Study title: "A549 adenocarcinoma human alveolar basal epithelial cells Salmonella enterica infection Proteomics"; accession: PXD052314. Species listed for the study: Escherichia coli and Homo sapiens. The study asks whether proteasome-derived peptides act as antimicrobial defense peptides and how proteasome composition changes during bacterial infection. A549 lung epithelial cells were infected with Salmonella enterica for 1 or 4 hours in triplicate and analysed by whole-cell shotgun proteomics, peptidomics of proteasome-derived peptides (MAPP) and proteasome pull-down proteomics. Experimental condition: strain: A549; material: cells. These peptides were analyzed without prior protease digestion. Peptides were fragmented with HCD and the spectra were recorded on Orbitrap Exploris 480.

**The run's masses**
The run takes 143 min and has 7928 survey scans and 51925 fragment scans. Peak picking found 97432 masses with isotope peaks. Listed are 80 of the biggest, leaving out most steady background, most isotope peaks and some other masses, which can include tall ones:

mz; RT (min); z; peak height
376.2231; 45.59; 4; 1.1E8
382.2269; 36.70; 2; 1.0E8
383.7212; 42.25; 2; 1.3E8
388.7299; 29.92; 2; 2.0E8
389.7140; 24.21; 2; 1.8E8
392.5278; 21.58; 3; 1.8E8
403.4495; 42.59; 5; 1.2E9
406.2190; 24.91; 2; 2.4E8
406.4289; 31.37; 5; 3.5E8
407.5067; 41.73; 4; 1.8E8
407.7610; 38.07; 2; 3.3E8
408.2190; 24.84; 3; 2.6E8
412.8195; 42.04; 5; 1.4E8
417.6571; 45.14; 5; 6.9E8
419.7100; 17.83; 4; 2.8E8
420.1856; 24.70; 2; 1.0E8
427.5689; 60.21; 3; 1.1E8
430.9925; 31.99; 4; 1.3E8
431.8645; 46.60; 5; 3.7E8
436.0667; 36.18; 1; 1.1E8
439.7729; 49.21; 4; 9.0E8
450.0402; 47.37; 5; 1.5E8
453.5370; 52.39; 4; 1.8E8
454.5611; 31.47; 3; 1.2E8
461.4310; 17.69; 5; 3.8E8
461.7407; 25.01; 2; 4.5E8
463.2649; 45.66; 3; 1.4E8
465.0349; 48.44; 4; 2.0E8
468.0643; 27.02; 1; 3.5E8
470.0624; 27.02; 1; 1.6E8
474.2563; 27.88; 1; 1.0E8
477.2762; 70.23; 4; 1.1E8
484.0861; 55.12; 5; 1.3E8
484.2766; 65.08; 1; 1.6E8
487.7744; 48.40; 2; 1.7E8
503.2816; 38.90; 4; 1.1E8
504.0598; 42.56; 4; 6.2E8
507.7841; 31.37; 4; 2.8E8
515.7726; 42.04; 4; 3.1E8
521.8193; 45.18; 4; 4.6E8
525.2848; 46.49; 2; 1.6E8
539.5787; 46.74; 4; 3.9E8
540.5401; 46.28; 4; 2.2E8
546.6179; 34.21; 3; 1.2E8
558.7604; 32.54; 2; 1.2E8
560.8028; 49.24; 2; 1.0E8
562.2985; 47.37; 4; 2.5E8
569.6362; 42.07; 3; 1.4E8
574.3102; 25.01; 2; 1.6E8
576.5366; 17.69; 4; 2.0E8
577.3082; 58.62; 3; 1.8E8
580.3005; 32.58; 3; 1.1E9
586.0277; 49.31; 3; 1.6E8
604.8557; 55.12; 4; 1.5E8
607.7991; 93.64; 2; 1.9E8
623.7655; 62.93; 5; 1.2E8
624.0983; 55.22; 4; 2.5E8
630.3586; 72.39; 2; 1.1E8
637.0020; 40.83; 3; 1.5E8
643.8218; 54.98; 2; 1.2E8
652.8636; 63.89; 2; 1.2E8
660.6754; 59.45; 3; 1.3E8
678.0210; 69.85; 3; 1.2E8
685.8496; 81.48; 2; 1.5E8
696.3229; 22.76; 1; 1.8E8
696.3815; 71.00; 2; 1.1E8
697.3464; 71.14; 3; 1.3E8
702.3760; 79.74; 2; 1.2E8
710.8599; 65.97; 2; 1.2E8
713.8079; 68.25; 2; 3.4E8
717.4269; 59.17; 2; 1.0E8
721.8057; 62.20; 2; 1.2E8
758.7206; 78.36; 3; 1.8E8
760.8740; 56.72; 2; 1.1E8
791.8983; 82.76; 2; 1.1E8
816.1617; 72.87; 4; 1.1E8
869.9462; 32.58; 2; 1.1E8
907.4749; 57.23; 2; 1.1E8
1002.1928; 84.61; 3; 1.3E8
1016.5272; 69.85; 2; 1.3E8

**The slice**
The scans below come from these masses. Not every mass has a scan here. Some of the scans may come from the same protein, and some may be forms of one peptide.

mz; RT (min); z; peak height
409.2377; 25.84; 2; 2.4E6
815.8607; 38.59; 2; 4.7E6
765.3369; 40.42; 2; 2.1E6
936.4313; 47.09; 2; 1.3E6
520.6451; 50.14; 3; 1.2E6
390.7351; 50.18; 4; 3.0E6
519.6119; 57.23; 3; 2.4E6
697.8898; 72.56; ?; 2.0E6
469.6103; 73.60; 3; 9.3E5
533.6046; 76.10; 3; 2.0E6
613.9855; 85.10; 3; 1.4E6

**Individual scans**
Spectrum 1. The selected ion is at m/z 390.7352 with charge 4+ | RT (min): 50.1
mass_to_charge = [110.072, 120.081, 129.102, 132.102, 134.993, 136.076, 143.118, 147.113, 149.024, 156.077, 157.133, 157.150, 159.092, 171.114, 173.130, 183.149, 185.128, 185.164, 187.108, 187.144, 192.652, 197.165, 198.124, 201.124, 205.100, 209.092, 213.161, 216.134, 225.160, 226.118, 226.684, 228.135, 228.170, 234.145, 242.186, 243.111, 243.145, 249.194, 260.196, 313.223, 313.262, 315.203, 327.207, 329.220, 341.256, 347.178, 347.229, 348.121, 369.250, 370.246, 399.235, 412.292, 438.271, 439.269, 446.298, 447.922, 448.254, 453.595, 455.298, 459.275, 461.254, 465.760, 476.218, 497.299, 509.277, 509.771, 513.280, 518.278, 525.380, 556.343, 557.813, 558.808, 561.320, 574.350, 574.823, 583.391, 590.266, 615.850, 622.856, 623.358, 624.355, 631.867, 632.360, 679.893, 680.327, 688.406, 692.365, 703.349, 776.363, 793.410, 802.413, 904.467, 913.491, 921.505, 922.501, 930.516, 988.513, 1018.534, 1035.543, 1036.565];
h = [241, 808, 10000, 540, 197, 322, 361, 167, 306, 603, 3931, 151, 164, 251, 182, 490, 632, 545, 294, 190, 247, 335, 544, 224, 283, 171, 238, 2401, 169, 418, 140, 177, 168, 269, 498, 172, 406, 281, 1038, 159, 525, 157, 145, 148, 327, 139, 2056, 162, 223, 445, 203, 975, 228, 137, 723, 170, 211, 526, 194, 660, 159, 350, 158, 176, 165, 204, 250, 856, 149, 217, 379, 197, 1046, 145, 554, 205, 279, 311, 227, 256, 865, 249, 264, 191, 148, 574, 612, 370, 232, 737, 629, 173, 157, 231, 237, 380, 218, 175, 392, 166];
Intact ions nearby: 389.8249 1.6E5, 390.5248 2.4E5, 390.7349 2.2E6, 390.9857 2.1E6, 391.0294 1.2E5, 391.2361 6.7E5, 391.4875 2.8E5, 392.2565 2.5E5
Shortlist:
  AIKVLNKTMDVSKL	very strong
Fragment ions:
  132.102 y1
  157.133 a2
  185.128 b2
  242.186 y2-H2O
  260.196 y2
  313.223 b3
  315.203 internal-VSK
  329.220 y3-H2O
  341.256 internal-IKV
  347.229 y3
  348.121 internal-TMD
  412.292 b4
  446.298 y4
  455.298 internal-KVLN
  459.275 y12^3+
  461.254 y8^2+
  476.218 internal-KTMD
  509.277 y9-H2O^2+
  509.771 y9-NH3^2+
  518.278 y9^2+
  525.380 b5
  557.813 b10^2+
  561.320 y5
  574.823 y10^2+
  615.850 y11-NH3^2+
  624.355 y11^2+
  679.893 y12-NH3^2+
  688.406 y12^2+
  692.365 y6
  793.410 y7
  904.467 y8-NH3
  921.505 y8
  922.501 y8 isotope
  1018.534 y9-NH3
  1035.543 y9

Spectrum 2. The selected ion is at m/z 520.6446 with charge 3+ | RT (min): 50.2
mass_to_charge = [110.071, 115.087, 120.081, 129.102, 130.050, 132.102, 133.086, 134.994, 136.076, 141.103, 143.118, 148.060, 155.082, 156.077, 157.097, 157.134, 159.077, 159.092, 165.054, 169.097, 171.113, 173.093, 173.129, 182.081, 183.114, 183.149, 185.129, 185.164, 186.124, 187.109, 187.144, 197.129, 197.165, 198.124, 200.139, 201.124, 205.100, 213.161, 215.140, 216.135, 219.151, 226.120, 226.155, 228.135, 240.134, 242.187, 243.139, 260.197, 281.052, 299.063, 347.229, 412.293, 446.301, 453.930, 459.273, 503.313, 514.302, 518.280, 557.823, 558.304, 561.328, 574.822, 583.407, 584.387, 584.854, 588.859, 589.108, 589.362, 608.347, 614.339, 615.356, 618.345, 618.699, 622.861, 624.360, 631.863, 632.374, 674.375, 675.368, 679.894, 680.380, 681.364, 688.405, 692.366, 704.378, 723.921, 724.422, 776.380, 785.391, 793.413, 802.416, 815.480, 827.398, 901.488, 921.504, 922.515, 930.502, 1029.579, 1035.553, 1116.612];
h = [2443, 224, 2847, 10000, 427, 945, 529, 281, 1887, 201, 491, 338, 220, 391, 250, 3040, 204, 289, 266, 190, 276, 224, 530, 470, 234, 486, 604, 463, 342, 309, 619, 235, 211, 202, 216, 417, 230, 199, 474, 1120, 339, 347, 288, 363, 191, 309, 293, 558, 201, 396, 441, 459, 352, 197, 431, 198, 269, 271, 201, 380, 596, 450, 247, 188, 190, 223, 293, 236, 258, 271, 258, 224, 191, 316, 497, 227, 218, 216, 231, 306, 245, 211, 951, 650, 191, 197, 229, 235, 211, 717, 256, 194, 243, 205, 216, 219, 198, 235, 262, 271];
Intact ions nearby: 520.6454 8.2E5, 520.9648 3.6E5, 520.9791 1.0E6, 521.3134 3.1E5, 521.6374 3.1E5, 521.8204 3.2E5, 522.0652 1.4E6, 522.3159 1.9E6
Same neutral mass as scan 1, in a different charge state and at about the same time. Shared peaks include scan 1's y7, y8, y9, y9^2+, y10^2+, y11^2+, y12^2+ and y12^3+.
Shortlist:
  AIKVLNKTMDVSKL	very strong
Fragment ions:
  132.102 y1
  157.134 a2
  185.129 b2
  215.140 y4-NH3^2+
  242.187 y2-H2O
  260.197 y2
  347.229 y3
  412.293 b4
  446.301 y4
  459.273 y12^3+
  518.280 y9^2+
  557.823 b10^2+
  561.328 y5
  574.822 y10^2+
  615.356 y11-H2O^2+
  624.360 y11^2+
  679.894 y12-NH3^2+
  688.405 y12^2+
  692.366 y6
  776.380 y7-NH3
  793.413 y7
  921.504 y8
  922.515 y8 isotope
  1035.553 y9

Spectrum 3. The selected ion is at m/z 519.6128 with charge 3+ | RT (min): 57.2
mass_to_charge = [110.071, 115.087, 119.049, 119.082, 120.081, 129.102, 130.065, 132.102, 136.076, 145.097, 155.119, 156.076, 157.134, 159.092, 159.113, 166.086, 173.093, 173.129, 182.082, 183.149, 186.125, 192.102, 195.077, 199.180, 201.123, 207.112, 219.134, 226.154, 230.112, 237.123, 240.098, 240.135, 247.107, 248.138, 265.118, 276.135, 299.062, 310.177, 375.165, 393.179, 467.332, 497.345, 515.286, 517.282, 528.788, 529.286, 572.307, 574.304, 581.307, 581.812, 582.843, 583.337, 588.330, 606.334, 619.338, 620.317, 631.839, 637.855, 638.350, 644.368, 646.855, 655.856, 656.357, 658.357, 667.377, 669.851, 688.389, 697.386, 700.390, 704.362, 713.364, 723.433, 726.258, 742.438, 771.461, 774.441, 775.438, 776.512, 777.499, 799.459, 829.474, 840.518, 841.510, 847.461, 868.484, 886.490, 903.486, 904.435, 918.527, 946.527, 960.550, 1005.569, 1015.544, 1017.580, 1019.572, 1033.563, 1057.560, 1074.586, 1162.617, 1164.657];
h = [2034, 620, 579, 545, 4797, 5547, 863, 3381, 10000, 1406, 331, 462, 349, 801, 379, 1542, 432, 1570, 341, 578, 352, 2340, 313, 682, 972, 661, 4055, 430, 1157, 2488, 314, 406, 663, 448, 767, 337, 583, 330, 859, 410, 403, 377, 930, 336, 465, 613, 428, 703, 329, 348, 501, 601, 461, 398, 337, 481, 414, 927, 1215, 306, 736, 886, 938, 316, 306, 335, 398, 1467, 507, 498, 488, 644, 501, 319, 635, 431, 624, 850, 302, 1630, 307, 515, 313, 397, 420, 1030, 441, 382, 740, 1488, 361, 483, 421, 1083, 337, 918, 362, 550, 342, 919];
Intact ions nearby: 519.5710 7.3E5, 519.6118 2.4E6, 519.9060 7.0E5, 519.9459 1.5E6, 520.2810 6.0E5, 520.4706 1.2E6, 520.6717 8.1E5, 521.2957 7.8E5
Shortlist:
  YTQFGGKRPFGVSL	very strong
Fragment ions:
  120.081 imm(F)
  132.102 y1
  136.076 imm(Y)
  186.125 internal-GK
  201.123 y2-H2O
  219.134 y2
  230.112 internal-TQ
  237.123 a2
  247.107 b2-H2O
  248.138 internal-QF-CO
  265.118 b2
  276.135 internal-QF
  375.165 b3-H2O
  393.179 b3
  619.338 y6
  620.317 b11^2+
  637.855 y12-H2O^2+
  638.350 y12-NH3^2+
  646.855 y12^2+
  669.851 b12^2+
  688.389 y13-H2O^2+
  697.386 y13^2+
  704.362 b13-H2O^2+
  713.364 b13^2+
  775.438 y7
  960.550 y9
  1017.580 y10
  1164.657 y11

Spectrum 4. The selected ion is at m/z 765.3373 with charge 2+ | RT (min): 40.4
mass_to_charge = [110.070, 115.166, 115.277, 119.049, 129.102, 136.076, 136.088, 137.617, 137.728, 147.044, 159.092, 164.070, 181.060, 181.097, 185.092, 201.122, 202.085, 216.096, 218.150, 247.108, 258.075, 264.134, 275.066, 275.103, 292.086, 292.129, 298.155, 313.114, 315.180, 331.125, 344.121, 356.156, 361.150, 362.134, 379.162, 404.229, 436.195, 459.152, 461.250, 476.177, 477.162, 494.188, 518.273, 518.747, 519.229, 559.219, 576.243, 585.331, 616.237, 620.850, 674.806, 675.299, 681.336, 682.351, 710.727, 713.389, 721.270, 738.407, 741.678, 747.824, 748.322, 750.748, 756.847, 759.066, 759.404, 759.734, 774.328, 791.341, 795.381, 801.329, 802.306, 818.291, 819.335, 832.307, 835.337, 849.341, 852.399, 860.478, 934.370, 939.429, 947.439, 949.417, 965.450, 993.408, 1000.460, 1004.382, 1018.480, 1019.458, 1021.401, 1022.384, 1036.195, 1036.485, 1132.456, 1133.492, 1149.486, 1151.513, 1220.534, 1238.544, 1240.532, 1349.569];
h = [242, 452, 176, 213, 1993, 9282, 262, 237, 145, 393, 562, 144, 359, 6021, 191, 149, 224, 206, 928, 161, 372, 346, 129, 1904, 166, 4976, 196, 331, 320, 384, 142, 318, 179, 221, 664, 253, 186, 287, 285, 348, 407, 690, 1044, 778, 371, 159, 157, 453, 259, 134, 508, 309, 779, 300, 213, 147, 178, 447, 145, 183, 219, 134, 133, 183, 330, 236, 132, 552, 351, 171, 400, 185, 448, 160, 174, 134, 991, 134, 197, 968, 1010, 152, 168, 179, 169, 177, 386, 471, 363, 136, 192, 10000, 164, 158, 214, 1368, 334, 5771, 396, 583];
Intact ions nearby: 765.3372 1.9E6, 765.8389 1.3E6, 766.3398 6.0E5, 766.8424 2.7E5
Shortlist:
  YQSDPSGNYGGWKA	very strong
Fragment ions:
  136.076 imm(Y)
  159.092 imm(W)
  185.092 internal-PS
  201.122 y2-NH3
  216.096 internal-QS
  218.150 y2
  264.134 a2
  275.103 b2-NH3
  292.129 b2
  313.114 internal-QSD-H2O
  315.180 internal-WK
  331.125 internal-QSD
  356.156 internal-PSGN
  361.150 b3-H2O
  362.134 b3-NH3
  379.162 b3
  404.229 y3
  461.250 y4
  476.177 b4-H2O
  477.162 b4-NH3
  494.188 b4
  518.273 y5
  518.747 y10^2+
  576.243 internal-PSGNYG
  674.806 y13-H2O^2+
  681.336 y6
  795.381 y7
  832.307 b8-NH3
  849.341 b8
  852.399 y8
  939.429 y9
  1018.480 y10-H2O
  1019.458 y10-NH3
  1036.485 y10
  1133.492 y11-H2O
  1151.513 y11
  1220.534 y12-H2O
  1238.544 y12
  1349.569 y13-NH3

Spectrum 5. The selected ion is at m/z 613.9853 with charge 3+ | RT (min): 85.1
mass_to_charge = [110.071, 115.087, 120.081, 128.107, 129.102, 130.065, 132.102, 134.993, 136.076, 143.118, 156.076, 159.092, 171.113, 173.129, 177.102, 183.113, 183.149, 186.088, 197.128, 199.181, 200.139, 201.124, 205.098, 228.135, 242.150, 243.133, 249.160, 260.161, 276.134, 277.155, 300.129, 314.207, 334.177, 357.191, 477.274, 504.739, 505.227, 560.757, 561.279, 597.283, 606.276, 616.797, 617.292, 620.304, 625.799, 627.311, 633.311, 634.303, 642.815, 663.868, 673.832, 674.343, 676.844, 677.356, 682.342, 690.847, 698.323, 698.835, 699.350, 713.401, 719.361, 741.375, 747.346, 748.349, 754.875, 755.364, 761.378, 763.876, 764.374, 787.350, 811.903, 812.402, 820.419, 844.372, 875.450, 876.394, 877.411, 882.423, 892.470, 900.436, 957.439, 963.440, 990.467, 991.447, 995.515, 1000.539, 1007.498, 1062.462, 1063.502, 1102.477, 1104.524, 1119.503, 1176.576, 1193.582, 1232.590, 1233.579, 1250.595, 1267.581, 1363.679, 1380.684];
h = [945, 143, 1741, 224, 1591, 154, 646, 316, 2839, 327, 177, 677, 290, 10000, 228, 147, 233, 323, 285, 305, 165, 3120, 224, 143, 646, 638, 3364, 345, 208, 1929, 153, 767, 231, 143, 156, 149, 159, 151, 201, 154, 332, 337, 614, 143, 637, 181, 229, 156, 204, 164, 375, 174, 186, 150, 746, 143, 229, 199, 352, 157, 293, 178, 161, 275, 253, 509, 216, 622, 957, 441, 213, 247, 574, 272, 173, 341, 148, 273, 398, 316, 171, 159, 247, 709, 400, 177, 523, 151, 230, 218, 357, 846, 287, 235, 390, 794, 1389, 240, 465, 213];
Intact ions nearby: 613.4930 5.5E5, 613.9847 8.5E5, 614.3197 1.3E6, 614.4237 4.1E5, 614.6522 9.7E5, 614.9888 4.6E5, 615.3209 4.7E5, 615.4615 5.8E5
Shortlist:
  SLLYIGWDKHYGFQL	very strong
Fragment ions:
  110.071 imm(H)
  120.081 imm(F)
  132.102 y1
  136.076 imm(Y)
  143.118 internal-IG-CO
  159.092 imm(W)
  171.113 internal-IG
  173.129 a2
  177.102 internal-GF-CO
  183.113 b2-H2O
  201.124 b2
  205.098 internal-GF
  242.150 y2-H2O
  243.133 y2-NH3
  249.160 internal-LY-CO
  260.161 y2
  276.134 internal-FQ
  277.155 internal-LY
  314.207 b3
  334.177 internal-YIG
  357.191 internal-IGW
  477.274 b4
  616.797 y10-H2O^2+
  617.292 y10-NH3^2+
  625.799 y10^2+
  627.311 y5
  673.832 y11-NH3^2+
  682.342 y11^2+
  747.346 y6-NH3
  754.875 y12-H2O^2+
  755.364 y12-NH3^2+
  763.876 y12^2+
  764.374 y6
  811.903 y13-NH3^2+
  812.402 y13-NH3^2+ isotope
  820.419 y13^2+
  875.450 y7-NH3
  892.470 y7
  990.467 y8-NH3
  1007.498 y8
  1193.582 y9
  1232.590 y10-H2O
  1233.579 y10-NH3
  1250.595 y10
  1363.679 y11

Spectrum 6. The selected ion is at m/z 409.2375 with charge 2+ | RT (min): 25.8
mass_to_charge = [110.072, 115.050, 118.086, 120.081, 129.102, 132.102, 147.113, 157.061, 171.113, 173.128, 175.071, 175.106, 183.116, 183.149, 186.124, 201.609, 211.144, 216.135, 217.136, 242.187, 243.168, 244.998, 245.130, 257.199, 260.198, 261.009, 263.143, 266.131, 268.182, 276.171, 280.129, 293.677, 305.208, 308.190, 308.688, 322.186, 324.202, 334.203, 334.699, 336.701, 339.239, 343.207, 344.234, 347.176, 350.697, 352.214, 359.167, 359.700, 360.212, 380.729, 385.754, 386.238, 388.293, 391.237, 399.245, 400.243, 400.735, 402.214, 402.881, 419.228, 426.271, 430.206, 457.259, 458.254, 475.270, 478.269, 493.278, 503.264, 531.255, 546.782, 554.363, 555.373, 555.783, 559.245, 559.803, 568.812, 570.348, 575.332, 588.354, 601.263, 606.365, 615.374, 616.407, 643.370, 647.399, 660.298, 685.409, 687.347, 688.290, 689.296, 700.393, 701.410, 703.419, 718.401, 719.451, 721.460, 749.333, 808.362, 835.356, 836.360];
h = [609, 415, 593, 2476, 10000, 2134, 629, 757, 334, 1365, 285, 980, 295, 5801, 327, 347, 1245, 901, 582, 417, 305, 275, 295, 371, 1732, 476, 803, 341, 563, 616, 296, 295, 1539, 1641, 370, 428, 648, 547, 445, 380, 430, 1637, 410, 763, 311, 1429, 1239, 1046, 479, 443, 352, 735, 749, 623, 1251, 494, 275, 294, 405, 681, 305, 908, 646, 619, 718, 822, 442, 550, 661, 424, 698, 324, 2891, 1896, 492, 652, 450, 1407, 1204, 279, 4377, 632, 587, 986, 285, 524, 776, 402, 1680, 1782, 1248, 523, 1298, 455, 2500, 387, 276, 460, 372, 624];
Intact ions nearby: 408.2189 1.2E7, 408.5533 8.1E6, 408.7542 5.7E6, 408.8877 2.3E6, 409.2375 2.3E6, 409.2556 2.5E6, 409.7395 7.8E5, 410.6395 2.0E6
Shortlist:
  GGKRPFGV	strong
Fragment ions:
  115.050 b2
  118.086 y1
  120.081 imm(F)
  175.106 y2
  322.186 b6^2+
  350.697 b7^2+
  352.214 y6^2+
  380.729 y7^2+
  399.245 b4
  419.228 y4
  575.332 y5
  615.374 a6
  643.370 b6
  700.393 b7
  703.419 y6
Further peaks fit a co-eluting peptide: SDRAEEFKKL, charge 3, m/z 408.22; its peaks: y1 132.102, y2 260.198, b3 359.167, y3 388.293, b4 430.206, b5 559.245, b6 688.290, b7 835.356

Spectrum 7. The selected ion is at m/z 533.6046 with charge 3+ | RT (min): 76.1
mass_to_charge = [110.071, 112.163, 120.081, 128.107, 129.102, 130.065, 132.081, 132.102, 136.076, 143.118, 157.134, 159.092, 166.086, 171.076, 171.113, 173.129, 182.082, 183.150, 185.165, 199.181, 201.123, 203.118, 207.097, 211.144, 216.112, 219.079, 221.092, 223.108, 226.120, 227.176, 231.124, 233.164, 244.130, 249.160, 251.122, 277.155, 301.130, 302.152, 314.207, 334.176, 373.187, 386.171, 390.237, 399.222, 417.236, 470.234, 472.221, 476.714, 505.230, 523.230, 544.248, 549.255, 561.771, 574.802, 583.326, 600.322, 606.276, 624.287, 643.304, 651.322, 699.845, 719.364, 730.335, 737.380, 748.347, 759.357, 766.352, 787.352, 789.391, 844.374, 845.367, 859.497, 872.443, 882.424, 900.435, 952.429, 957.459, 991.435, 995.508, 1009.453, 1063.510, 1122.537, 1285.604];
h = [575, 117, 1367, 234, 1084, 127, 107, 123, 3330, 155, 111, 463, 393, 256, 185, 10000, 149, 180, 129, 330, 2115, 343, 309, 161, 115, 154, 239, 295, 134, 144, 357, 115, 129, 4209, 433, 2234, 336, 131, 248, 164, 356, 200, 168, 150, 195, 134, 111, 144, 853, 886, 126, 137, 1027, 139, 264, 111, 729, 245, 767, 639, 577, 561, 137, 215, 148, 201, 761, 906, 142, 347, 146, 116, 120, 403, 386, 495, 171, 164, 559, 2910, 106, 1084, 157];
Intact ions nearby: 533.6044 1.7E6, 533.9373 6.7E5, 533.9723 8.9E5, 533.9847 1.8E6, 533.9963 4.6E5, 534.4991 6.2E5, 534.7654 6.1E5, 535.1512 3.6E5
Against scan 5, the neutral mass is about 241.14 Da lighter. The peaks in common include scan 5's b2 and b3. Moved by the same mass: scan 5's y5 to 386.171 (y3 here), y6 to 523.230 (y4 here), y7 to 651.322 (y5 here), y8 to 766.352 (y6 here), y9 to 952.429 (y7 here).
Shortlist:
  SLLYIGWDKHYGF	very strong
Fragment ions:
  110.071 imm(H)
  120.081 imm(F)
  136.076 imm(Y)
  143.118 internal-IG-CO
  159.092 imm(W)
  166.086 y1
  171.113 internal-IG
  173.129 a2
  199.181 internal-LL-CO
  201.123 b2
  221.092 internal-YG
  223.108 y2
  227.176 internal-LL
  244.130 internal-DK
  249.160 internal-LY-CO
  277.155 internal-LY
  301.130 internal-HY
  314.207 b3
  334.176 internal-YIG
  386.171 y3
  390.237 internal-LLY
  472.221 internal-IGWD
  505.230 y8^2+
  523.230 y4
  544.248 internal-DKHY
  561.771 y9^2+
  643.304 y10^2+
  651.322 y5
  699.845 y11^2+
  748.347 y6-H2O
  766.352 y6
  952.429 y7
  991.435 y8-H2O
  1009.453 y8
  1122.537 y9
  1285.604 y10

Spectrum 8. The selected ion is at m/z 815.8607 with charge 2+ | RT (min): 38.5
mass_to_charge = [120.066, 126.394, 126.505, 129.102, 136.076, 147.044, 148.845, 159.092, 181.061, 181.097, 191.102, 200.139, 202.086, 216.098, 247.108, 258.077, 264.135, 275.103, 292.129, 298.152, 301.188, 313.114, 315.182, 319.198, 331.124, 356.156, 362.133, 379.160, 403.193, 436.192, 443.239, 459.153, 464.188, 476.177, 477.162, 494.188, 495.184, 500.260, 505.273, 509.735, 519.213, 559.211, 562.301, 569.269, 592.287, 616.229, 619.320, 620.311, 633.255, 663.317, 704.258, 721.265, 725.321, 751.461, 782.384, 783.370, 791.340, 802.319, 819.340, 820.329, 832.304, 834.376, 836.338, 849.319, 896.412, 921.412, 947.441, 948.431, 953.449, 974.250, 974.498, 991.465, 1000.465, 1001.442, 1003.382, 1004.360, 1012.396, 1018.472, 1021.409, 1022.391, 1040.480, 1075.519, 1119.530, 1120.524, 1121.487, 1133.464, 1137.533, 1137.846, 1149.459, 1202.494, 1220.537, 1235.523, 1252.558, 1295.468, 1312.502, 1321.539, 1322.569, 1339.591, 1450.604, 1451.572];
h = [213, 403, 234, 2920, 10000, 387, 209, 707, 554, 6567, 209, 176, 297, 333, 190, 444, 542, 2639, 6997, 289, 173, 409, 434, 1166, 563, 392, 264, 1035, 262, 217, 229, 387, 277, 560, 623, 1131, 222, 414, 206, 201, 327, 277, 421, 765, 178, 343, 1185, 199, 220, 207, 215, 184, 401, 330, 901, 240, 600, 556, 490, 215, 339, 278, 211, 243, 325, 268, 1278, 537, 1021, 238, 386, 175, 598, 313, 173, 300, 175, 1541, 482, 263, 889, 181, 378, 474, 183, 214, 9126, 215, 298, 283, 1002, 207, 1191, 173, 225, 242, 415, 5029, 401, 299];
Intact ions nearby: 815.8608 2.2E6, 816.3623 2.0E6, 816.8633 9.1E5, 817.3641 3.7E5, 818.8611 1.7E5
Against scan 4, this peptide measures about 101.05 Da heavier. The peaks in common include that scan's b2, b3 and b4. Moved by the same mass: scan 4's y2 to 319.198 (y3 here), y3 to 505.273 (y4 here), y4 to 562.301 (y5 here), y5 to 619.320 (y6 here), y6 to 782.384 (y7 here).
Shortlist:
  YQSDPSGNYGGWKAT	very strong
Fragment ions:
  120.066 y1
  136.076 imm(Y)
  159.092 imm(W)
  191.102 y2
  200.139 internal-KA
  216.098 internal-QS
  264.135 a2
  275.103 b2-NH3
  292.129 b2
  301.188 y3-H2O
  313.114 internal-QSD-H2O
  315.182 internal-WK
  319.198 y3
  331.124 internal-QSD
  356.156 internal-PSGN
  362.133 b3-NH3
  379.160 b3
  443.239 internal-GWKA
  476.177 b4-H2O
  477.162 b4-NH3
  494.188 b4
  505.273 y4
  562.301 y5
  569.269 y11^2+
  619.320 y6
  725.321 y14-H2O^2+
  782.384 y7
  832.304 b8-NH3
  953.449 y9
  1012.396 b9
  1040.480 y10
  1119.530 y11-H2O
  1120.524 y11-H2O isotope
  1137.533 y11
  1235.523 y12-NH3
  1252.558 y12
  1322.569 y13-NH3
  1339.591 y13

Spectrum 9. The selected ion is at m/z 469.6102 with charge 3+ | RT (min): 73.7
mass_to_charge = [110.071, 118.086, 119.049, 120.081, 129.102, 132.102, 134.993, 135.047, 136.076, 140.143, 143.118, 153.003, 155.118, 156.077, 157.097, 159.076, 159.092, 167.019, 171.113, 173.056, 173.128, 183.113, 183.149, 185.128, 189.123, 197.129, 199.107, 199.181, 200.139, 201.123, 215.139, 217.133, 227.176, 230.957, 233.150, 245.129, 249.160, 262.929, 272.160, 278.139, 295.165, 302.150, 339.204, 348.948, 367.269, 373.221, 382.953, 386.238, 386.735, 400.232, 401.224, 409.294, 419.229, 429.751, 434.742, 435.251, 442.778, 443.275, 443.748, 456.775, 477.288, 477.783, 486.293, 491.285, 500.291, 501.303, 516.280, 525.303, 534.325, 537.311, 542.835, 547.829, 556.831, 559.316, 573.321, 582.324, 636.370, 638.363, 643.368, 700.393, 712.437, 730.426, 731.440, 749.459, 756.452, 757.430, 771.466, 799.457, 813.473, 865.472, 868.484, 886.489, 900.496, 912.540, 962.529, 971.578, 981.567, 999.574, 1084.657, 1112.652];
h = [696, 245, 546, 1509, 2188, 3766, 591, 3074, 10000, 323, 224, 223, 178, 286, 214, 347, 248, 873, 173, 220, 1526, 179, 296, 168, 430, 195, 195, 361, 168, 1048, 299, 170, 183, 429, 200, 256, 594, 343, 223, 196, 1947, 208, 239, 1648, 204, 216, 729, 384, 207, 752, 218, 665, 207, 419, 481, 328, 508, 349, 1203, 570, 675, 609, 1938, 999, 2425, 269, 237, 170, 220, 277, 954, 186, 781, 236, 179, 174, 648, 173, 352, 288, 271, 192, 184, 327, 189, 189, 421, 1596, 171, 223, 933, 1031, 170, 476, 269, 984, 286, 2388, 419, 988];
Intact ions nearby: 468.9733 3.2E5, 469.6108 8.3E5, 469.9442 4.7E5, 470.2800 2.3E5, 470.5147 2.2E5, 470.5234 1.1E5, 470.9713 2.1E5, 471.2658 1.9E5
Shortlist:
  GGKRPFGVSLLYI	very strong
Fragment ions:
  120.081 imm(F)
  129.102 internal-GV-CO
  132.102 y1
  136.076 imm(Y)
  157.097 internal-GV
  173.128 internal-SL-CO
  183.113 internal-SL-H2O
  199.181 internal-LL-CO
  201.123 internal-SL
  217.133 internal-PF-CO
  227.176 internal-LL
  245.129 internal-PF
  295.165 y2
  302.150 internal-PFG
  400.232 b8^2+
  434.742 b9-H2O^2+
  443.748 b9^2+
  491.285 b10-H2O^2+
  500.291 b10^2+
  547.829 b11-H2O^2+
  556.831 b11^2+
  638.363 b12^2+
  643.368 b6
  700.393 b7
  771.466 a8
  799.457 b8
  868.484 b9-H2O
  886.489 b9
  971.578 a10
  981.567 b10-H2O
  999.574 b10
  1084.657 a11
  1112.652 b11

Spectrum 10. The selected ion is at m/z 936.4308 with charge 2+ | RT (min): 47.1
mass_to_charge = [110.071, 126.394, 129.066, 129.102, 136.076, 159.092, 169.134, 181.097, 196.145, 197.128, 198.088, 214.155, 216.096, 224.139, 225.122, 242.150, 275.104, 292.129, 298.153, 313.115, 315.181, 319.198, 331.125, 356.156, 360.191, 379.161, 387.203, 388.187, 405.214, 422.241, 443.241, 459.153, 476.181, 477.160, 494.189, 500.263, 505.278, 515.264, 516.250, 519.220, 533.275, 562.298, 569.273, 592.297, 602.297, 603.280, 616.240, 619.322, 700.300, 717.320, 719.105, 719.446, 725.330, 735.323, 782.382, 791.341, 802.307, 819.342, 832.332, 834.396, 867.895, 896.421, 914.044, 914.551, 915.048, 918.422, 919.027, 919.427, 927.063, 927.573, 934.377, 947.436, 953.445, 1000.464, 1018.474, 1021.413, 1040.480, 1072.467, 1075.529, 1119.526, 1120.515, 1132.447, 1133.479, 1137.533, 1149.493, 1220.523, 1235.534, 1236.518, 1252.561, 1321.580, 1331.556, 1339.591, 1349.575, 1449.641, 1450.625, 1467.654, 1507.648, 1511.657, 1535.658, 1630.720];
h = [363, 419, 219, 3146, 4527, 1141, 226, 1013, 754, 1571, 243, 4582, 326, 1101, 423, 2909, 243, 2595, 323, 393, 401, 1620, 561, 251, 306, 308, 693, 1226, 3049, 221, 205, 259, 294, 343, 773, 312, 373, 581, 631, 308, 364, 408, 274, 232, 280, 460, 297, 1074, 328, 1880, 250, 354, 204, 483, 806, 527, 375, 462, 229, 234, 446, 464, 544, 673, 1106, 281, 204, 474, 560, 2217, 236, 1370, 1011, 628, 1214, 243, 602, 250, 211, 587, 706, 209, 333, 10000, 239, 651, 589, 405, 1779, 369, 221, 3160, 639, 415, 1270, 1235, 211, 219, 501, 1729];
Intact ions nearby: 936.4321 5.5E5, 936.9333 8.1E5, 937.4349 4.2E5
Relative to scan 8, this peptide measures about 241.14 Da heavier. The peaks in common include scan 8's y6, y7, y9, y10, y11, y11^2+, y12 and y13. Moved by the same mass: that scan's b2 to 533.275 (b4 here), b4 to 735.323 (b6 here).
Shortlist:
  QLYQSDPSGNYGGWKAT	very strong
Fragment ions:
  136.076 imm(Y)
  159.092 imm(W)
  214.155 a2
  224.139 b2-H2O
  225.122 b2-NH3
  242.150 b2
  292.129 internal-YQ
  313.115 internal-QSD-H2O
  315.181 internal-WK
  319.198 y3
  331.125 internal-QSD
  356.156 internal-PSGN
  379.161 internal-YQS
  387.203 b3-H2O
  388.187 b3-NH3
  405.214 b3
  443.241 internal-GWKA
  494.189 internal-YQSD
  505.278 y4
  515.264 b4-H2O
  516.250 b4-NH3
  519.220 internal-PSGNY
  533.275 b4
  562.298 y5
  569.273 y11^2+
  602.297 b5-H2O
  603.280 b5-NH3
  619.322 y6
  717.320 b6-H2O
  725.330 y14-H2O^2+
  735.323 b6
  782.382 y7
  867.895 b16-H2O^2+
  896.421 y8
  919.427 b8
  953.445 y9
  1040.480 y10
  1072.467 b10-H2O
  1119.526 y11-H2O
  1120.515 y11-NH3
  1137.533 y11
  1235.534 b11-H2O
  1236.518 b11-NH3
  1252.561 y12
  1321.580 y13-H2O
  1339.591 y13
  1349.575 b13-H2O
  1449.641 y14-H2O
  1450.625 y14-NH3
  1467.654 y14
  1535.658 b14-H2O
  1630.720 y15

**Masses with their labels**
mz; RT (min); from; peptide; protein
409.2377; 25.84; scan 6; GGKRPFGV; PSMA4
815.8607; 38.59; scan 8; YQSDPSGNYGGWKAT; PSMA4
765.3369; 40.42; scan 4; YQSDPSGNYGGWKA; PSMA4
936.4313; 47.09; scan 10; QLYQSDPSGNYGGWKAT; PSMA4
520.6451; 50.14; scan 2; AIKVLNKTMDVSKL; PSMA4
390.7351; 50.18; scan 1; AIKVLNKTMDVSKL; PSMA4
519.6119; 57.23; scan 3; YTQFGGKRPFGVSL; PSMA4
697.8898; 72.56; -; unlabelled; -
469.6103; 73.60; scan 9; GGKRPFGVSLLYI; PSMA4
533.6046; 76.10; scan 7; SLLYIGWDKHYGF; PSMA4
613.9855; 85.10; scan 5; SLLYIGWDKHYGFQL; PSMA4

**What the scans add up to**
- Scans 1, 2, 3, 4, 5, 6, 7, 8, 9 and 10: 9 peptides of Proteasome subunit alpha type-4 (PSMA4, P25789). These scans cover residues 121-162 and 193-206 of its 261 residues.